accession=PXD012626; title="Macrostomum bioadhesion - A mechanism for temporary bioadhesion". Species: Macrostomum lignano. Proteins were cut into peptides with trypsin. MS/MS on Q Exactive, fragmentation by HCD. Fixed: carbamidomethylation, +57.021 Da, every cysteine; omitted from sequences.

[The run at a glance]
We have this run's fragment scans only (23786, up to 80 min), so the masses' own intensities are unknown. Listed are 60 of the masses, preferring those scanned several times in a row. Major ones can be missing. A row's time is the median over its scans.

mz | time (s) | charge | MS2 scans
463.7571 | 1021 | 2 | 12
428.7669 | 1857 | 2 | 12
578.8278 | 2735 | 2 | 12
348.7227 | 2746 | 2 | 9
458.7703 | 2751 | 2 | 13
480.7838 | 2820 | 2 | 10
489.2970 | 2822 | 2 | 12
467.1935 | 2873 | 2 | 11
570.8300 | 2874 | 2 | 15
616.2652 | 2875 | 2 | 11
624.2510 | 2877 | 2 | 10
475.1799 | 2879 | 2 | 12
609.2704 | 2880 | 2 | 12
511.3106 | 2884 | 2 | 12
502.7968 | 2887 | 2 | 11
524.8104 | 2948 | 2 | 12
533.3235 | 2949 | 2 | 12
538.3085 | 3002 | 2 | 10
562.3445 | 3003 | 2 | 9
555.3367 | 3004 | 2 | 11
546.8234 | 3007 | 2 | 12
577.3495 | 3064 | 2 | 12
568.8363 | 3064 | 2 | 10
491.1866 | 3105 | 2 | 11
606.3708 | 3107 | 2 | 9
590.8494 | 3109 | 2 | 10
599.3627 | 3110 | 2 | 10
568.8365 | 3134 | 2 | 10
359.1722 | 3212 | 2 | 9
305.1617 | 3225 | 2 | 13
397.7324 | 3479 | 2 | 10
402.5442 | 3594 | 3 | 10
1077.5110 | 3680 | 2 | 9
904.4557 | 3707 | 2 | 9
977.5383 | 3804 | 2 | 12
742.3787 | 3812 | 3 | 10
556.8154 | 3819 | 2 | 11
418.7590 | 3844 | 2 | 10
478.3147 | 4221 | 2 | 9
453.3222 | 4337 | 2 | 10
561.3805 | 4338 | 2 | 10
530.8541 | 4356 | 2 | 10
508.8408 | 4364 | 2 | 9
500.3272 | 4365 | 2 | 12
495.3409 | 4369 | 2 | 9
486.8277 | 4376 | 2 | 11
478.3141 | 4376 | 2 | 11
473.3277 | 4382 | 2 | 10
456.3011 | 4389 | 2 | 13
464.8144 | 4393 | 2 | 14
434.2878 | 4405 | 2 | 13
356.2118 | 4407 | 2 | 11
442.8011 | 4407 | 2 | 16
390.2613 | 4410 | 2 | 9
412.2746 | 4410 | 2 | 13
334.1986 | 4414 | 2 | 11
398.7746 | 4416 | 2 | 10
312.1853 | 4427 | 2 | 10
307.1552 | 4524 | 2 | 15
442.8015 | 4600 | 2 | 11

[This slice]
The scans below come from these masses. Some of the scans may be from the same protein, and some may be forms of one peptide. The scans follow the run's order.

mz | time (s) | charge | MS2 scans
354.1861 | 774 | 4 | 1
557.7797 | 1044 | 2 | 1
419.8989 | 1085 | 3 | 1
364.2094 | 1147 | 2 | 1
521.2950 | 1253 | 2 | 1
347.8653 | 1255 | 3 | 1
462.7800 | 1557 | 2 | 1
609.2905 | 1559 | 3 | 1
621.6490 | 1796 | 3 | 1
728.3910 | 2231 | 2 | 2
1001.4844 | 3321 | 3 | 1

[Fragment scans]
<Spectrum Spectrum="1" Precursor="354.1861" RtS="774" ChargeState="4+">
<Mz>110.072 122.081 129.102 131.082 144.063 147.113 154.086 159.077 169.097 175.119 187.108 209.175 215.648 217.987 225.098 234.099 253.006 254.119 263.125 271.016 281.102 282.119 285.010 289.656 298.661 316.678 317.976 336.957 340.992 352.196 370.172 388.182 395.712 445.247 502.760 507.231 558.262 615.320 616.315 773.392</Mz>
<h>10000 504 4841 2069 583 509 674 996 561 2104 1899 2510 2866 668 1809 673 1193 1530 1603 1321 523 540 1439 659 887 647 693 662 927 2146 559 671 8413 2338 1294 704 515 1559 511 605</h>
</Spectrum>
Interpreted peaks: 175.119 y1 +R | 215.648 y3²⁺ +RV | 316.678 y5²⁺ +SD | 352.196 y6²⁺ +A | 395.712 y7²⁺ +S | 445.247 y8²⁺ +V | 502.760 y9²⁺ +D | 225.098 b2 +HS | 282.119 b3 +G | 263.125 b5²⁺ +KD | 615.320 y5-NH3 | 773.392 y7-NH3 | 507.231 b5-H2O | 254.119 b5-H2O²⁺ | 131.082 int(SA-CO) | 159.077 int(SA) | 169.097 int(VS-H2O) | 187.108 int(VS) | 388.182 int(SGKD) | 110.072 H immonium
Peptide call: HSGKDVSASDRVR
Certainty: 0.99
From: non-specific serine/threonine protein kinase (BOX15_Mlig034205g3, A0A267EX76)

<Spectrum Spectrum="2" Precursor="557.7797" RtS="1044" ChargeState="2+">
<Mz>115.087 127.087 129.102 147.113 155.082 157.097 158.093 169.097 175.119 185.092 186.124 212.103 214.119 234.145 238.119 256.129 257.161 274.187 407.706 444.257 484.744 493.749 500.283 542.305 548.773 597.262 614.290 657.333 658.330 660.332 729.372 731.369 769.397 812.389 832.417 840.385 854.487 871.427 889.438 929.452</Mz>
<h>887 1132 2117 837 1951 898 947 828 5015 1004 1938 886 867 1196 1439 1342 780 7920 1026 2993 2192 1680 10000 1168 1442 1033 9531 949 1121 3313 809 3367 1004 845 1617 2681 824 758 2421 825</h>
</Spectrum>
Interpreted peaks: 175.119 y1 +R | 444.257 y4 +PTA | 660.332 y6 +SE | 731.369 y7 +A | 832.417 y8 +T | 889.438 y9 +G | 493.749 y10²⁺ +P | 158.093 y1-NH3 | 407.706 y8-H2O²⁺ | 871.427 y9-H2O | 484.744 y10-H2O²⁺ | 548.773 parent-H2O²⁺ | 212.103 int(GPG) | 238.119 int(PGT-H2O) | 256.129 int(PGT)
Peptide call: AGPGTASEPTAR
Certainty: 0.99
From: non-specific serine/threonine protein kinase (BOX15_Mlig034205g3, A0A267EX76)

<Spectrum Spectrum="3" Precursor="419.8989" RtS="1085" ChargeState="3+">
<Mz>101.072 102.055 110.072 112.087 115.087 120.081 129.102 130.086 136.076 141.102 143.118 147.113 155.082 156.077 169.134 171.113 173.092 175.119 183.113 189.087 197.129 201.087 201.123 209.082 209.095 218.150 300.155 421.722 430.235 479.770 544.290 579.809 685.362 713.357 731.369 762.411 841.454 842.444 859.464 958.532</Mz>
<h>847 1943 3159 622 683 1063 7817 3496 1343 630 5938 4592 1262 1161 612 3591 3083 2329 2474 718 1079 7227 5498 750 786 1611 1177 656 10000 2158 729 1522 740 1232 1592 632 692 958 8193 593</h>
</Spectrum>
Interpreted peaks: 147.113 y1 +K | 218.150 y2 +A | 762.411 y7 | 859.464 y8 +P | 430.235 y8²⁺ | 958.532 y9 +V | 479.770 y9²⁺ | 544.290 y10²⁺ +E | 579.809 y11²⁺ +A | 171.113 b2 +VA | 300.155 b3 +E | 129.102 y1-H2O | 130.086 y1-NH3 | 201.123 y2-NH3 | 841.454 y8-H2O | 842.444 y8-NH3 | 421.722 y8-NH3²⁺ | 143.118 a2 | 155.082 int(PG) | 169.134 int(VP-CO) | 173.092 int(TA) | 197.129 int(VP) | 201.087 int(AE) | 102.055 E immonium | 112.087 R-NH3 immonium
Peptide call: VAEVPGRETTAK
Certainty: 0.99
From: non-specific serine/threonine protein kinase (BOX15_Mlig034205g3, A0A267EX76)

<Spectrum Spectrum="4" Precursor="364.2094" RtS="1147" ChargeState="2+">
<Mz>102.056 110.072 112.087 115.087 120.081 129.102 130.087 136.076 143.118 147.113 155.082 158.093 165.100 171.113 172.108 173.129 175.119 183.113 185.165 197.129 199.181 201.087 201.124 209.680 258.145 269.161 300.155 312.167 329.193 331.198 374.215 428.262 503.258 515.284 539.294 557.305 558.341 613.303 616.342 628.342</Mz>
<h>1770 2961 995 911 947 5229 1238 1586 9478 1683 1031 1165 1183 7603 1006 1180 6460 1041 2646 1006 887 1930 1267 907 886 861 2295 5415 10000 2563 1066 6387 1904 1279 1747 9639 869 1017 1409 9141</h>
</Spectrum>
Relative to scan 3, this peptide measures about 530.27 Da lighter. Shared peaks include scan 3's b2 and b3. Shifted by that mass: that scan's y8 to 329.193 (y3 here), y9 to 428.262 (y4 here).
Interpreted peaks: 175.119 y1 +R | 329.193 y3 +PG | 428.262 y4 +V | 557.305 y5 +E | 628.342 y6 +A | 171.113 b2 +VA | 300.155 b3 +E | 158.093 y1-NH3 | 312.167 y3-NH3 | 539.294 y5-H2O | 143.118 a2 | 155.082 int(PG) | 197.129 int(VP) | 201.087 int(AE) | 102.056 E immonium | 112.087 R-NH3 immonium
Peptide call: VAEVPGR
Certainty: 0.98
From: non-specific serine/threonine protein kinase (BOX15_Mlig034205g3, A0A267EX76)

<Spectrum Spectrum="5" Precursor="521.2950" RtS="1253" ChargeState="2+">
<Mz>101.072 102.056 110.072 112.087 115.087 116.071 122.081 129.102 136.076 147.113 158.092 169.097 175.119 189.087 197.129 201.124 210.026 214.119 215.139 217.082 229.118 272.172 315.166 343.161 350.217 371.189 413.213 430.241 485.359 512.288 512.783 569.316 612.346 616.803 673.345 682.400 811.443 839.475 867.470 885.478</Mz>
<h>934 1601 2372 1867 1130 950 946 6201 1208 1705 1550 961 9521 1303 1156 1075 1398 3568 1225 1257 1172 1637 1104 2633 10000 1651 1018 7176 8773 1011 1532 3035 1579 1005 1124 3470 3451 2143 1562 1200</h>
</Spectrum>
Interpreted peaks: 175.119 y1 +R | 430.241 y4 +PSA | 350.217 y6²⁺ +IR | 214.119 b3 +GGV | 343.161 b4 +E | 612.346 b6 +IR | 867.470 b9 +PSA | 158.092 y1-NH3 | 413.213 y4-NH3 | 569.316 y5-NH3 | 682.400 y6-NH3 | 811.443 y7-NH3 | 315.166 a4 | 839.475 a9 | 512.288 parent-H2O²⁺ | 512.783 parent-NH3²⁺ | 201.124 int(VE-CO) | 229.118 int(VE) | 102.056 E immonium | 112.087 R-NH3 immonium
Peptide call: GGVEIRPSAR
Certainty: 0.90
From: non-specific serine/threonine protein kinase (BOX15_Mlig034205g3, A0A267EX76)

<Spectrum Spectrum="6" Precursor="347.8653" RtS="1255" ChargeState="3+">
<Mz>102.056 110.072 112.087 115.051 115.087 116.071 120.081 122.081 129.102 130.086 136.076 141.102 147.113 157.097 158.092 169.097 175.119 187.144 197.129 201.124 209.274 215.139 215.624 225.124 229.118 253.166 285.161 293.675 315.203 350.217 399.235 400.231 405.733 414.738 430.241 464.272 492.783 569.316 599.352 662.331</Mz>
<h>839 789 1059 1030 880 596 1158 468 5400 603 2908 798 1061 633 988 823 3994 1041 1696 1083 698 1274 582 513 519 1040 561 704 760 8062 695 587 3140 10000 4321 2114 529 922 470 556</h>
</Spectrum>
The same neutral mass as scan 5, at another charge and at about the same time. The peaks in common include scan 5's y1, y4 and y6²⁺.
Interpreted peaks: 175.119 y1 +R | 430.241 y4 +PSA | 215.624 y4²⁺ | 293.675 y5²⁺ +R | 350.217 y6²⁺ +I | 414.738 y7²⁺ +E | 464.272 y8²⁺ +V | 492.783 y9²⁺ +G | 115.051 b2 +GG | 158.092 y1-NH3 | 569.316 y5-NH3 | 285.161 y5-NH3²⁺ | 405.733 y7-H2O²⁺ | 129.102 int(GV-CO) | 157.097 int(GV) | 201.124 int(VE-CO) | 229.118 int(VE) | 399.235 int(EIR) | 102.056 E immonium | 112.087 R-NH3 immonium
Peptide call: GGVEIRPSAR
Certainty: 0.99
From: non-specific serine/threonine protein kinase (BOX15_Mlig034205g3, A0A267EX76)

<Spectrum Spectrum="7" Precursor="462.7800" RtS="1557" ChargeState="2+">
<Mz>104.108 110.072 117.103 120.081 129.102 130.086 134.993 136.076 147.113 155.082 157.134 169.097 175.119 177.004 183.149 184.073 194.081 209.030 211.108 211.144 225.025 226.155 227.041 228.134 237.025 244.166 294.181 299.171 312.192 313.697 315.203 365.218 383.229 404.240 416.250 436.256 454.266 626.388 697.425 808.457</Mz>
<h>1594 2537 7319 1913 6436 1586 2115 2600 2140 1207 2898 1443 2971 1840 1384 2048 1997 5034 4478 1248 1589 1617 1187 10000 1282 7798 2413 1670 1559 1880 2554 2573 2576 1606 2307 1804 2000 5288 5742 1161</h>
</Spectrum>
Interpreted peaks: 147.113 y1 +K | 244.166 y2 +P | 315.203 y3 +A | 416.250 y4 +T | 626.388 y6 +PL | 313.697 y6²⁺ | 697.425 y7 +A | 228.134 b2 +VQ | 299.171 b3 +A | 129.102 y1-H2O | 130.086 y1-NH3 | 226.155 y2-H2O | 808.457 y8-NH3 | 404.240 y8-H2O²⁺ | 211.108 b2-NH3 | 454.266 parent-NH3²⁺ | 169.097 int(AP) | 183.149 int(PL-CO) | 211.144 int(PL) | 294.181 int(PLT-H2O) | 312.192 int(PLT) | 383.229 int(APLT)
Peptide call: VQAPLTAPK
Certainty: 0.99
From: non-specific serine/threonine protein kinase (BOX15_Mlig034205g3, A0A267EX76)

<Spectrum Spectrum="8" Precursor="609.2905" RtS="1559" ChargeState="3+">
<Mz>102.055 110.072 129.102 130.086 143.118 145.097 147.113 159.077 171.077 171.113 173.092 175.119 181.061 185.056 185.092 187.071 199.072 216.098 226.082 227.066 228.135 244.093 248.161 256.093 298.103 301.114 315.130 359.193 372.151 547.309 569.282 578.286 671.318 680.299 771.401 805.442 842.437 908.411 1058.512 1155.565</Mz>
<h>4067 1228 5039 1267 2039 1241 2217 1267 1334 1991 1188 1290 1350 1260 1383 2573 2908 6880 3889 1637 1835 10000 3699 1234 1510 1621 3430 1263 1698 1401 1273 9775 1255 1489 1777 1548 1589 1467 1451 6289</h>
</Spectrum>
Interpreted peaks: 147.113 y1 +K | 248.161 y2 +T | 547.309 y5 +AVE | 771.401 y7 +SH | 842.437 y8 +A | 1058.512 y10 +SE | 1155.565 y11 +P | 578.286 y11²⁺ | 671.318 y13²⁺ +GE | 244.093 b2 +NE | 315.130 b3 +A | 372.151 b4 +G | 129.102 y1-H2O | 130.086 y1-NH3 | 359.193 y3-H2O | 569.282 y11-H2O²⁺ | 226.082 b2-H2O | 227.066 b2-NH3 | 298.103 b3-NH3 | 216.098 a2 | 143.118 int(GL-CO) | 159.077 int(AS) | 171.113 int(GL) | 185.092 int(PS) | 187.071 int(GE) | 228.135 int(GLG) | 102.055 E immonium | 110.072 H immonium
Peptide call: NEAGLGEPSEASHAVETK
Certainty: 0.99
From: non-specific serine/threonine protein kinase (BOX15_Mlig034205g3, A0A267EX76)

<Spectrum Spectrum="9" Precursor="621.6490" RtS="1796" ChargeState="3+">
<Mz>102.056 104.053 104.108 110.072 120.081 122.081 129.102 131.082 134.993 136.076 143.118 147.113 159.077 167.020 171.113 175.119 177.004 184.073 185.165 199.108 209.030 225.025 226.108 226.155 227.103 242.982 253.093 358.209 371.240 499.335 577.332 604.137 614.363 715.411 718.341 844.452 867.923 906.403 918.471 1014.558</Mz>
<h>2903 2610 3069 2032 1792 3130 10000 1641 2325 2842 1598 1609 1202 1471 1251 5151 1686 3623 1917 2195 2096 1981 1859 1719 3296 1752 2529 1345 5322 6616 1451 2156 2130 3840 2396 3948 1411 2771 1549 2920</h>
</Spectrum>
Interpreted peaks: 175.119 y1 +R | 371.240 y3 +PV | 499.335 y4 +K | 614.363 y5 +D | 715.411 y6 +T | 358.209 y6²⁺ | 844.452 y7 +E | 1014.558 y9 +GL | 867.923 y15²⁺ | 226.155 b2 +KP | 718.341 b6 | 906.403 b8 +MG | 143.118 int(GL-CO) | 171.113 int(GL) | 199.108 int(PE-CO) | 227.103 int(PE) | 102.056 E immonium | 104.053 M immonium | 136.076 Y immonium
Peptide call: KPEYEAMGLETDKPVR
Certainty: 0.99
From: non-specific serine/threonine protein kinase (BOX15_Mlig034205g3, A0A267EX76)

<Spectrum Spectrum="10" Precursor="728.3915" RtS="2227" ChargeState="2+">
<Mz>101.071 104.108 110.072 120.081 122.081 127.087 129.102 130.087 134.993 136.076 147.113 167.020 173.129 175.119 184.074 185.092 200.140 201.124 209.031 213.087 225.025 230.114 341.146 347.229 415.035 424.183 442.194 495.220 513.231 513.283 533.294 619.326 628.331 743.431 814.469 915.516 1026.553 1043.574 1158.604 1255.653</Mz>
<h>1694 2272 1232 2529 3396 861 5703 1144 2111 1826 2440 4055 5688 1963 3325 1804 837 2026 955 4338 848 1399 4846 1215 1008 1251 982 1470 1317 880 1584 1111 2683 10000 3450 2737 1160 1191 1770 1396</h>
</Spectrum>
Interpreted peaks: 147.113 y1 +K | 347.229 y3 +SL | 533.294 y5 +GE | 743.431 y7 +PL | 814.469 y8 +A | 915.516 y9 +T | 1043.574 y10 +Q | 1158.604 y11 +D | 1255.653 y12 +P | 628.331 y12²⁺ | 201.124 b2 +SL | 129.102 y1-H2O | 130.087 y1-NH3 | 1026.553 y10-NH3 | 513.283 y10-H2O²⁺ | 619.326 y12-H2O²⁺ | 173.129 a2 | 185.092 int(PD-CO) | 213.087 int(PD) | 230.114 int(QT) | 341.146 int(PDQ) | 442.194 int(PDQT) | 513.231 int(PDQTA) | 101.071 Q immonium
Peptide call: SLPDQTAPLGESLK
Certainty: 0.99
From: non-specific serine/threonine protein kinase (BOX15_Mlig034205g3, A0A267EX76)

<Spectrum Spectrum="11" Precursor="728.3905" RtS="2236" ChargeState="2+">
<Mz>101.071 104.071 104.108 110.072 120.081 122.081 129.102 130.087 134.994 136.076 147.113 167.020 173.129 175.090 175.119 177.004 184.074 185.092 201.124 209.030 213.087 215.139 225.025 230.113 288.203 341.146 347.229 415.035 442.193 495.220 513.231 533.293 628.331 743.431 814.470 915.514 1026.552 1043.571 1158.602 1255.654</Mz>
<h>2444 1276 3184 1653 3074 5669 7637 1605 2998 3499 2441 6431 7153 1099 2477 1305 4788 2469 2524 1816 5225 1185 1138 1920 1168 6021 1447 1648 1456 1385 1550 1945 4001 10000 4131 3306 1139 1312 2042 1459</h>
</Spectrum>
The same precursor as scan 10 and at about the same time. Shared peaks include scan 10's y5, y7, y8, y9, y10, y11, y12 and y12²⁺.
Interpreted peaks: 147.113 y1 +K | 347.229 y3 +SL | 533.293 y5 +GE | 743.431 y7 +PL | 814.470 y8 +A | 915.514 y9 +T | 1043.571 y10 +Q | 1158.602 y11 +D | 1255.654 y12 +P | 628.331 y12²⁺ | 201.124 b2 +SL | 129.102 y1-H2O | 130.087 y1-NH3 | 1026.552 y10-NH3 | 173.129 a2 | 341.146 int(PDQ) | 442.193 int(PDQT) | 513.231 int(PDQTA) | 101.071 Q immonium
Peptide call: SLPDQTAPLGESLK
Certainty: 0.99
From: non-specific serine/threonine protein kinase (BOX15_Mlig034205g3, A0A267EX76)

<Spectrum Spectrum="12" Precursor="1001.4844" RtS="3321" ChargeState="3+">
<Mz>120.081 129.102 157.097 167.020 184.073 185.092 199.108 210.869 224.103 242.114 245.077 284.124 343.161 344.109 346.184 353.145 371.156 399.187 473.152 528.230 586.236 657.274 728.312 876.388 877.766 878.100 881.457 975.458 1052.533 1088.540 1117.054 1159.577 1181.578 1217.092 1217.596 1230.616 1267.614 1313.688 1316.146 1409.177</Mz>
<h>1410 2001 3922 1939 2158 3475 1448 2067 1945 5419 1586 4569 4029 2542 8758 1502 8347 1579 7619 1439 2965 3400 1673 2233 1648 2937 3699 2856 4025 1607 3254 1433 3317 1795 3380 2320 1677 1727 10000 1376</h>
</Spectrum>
Interpreted peaks: 346.184 y4 | 881.457 y16²⁺ | 1052.533 y20²⁺ | 1117.054 y21²⁺ +E | 1181.578 y22²⁺ +E | 1217.092 y23²⁺ +A | 1267.614 y24²⁺ +T | 1316.146 y25²⁺ +P | 1409.177 y27²⁺ +GE | 185.092 b2 +SP | 242.114 b3 +G | 371.156 b4 +E | 224.103 b3-H2O | 353.145 b4-H2O | 157.097 a2 | 343.161 a4 | 199.108 int(PT) | 284.124 int(PGE) | 399.187 int(EPTA) | 528.230 int(PTAEE) | 120.081 F immonium | 1217.596 y23²⁺ iso1
Peptide call: SPGEPTAEEVGADFVSLTWQRPVSDGGGR picked at isotope +1
Certainty: 0.90
From: non-specific serine/threonine protein kinase (BOX15_Mlig034205g3, A0A267EX76)

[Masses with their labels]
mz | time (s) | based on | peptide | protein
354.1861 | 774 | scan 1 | HSGKDVSASDRVR | non-specific serine/threonine protein kinase (A0A267EX76)
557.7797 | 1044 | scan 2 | AGPGTASEPTAR | non-specific serine/threonine protein kinase (A0A267EX76)
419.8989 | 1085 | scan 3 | VAEVPGRETTAK | non-specific serine/threonine protein kinase (A0A267EX76)
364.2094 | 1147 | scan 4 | VAEVPGR | non-specific serine/threonine protein kinase (A0A267EX76)
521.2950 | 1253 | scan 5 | GGVEIRPSAR | non-specific serine/threonine protein kinase (A0A267EX76)
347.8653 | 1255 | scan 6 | GGVEIRPSAR | non-specific serine/threonine protein kinase (A0A267EX76)
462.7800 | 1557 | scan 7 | VQAPLTAPK | non-specific serine/threonine protein kinase (A0A267EX76)
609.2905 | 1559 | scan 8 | NEAGLGEPSEASHAVETK | non-specific serine/threonine protein kinase (A0A267EX76)
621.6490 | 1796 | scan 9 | KPEYEAMGLETDKPVR | non-specific serine/threonine protein kinase (A0A267EX76)
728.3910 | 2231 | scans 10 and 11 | SLPDQTAPLGESLK | non-specific serine/threonine protein kinase (A0A267EX76)
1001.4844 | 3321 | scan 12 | SPGEPTAEEVGADFVSLTWQRPVSDGGGR picked at isotope +1 | non-specific serine/threonine protein kinase (A0A267EX76)

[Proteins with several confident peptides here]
- Scans 1, 2, 3, 4, 5, 6, 7, 8, 9, 10, 11 and 12: 10 peptides of non-specific serine/threonine protein kinase (BOX15_Mlig034205g3, A0A267EX76). These scans cover residues 2716-2727, 2730-2738, 2888-2903, 2983-2994, 3012-3029, 3176-3185, 3238-3251, 3268-3280 and 3429-3457 of its 3914 residues.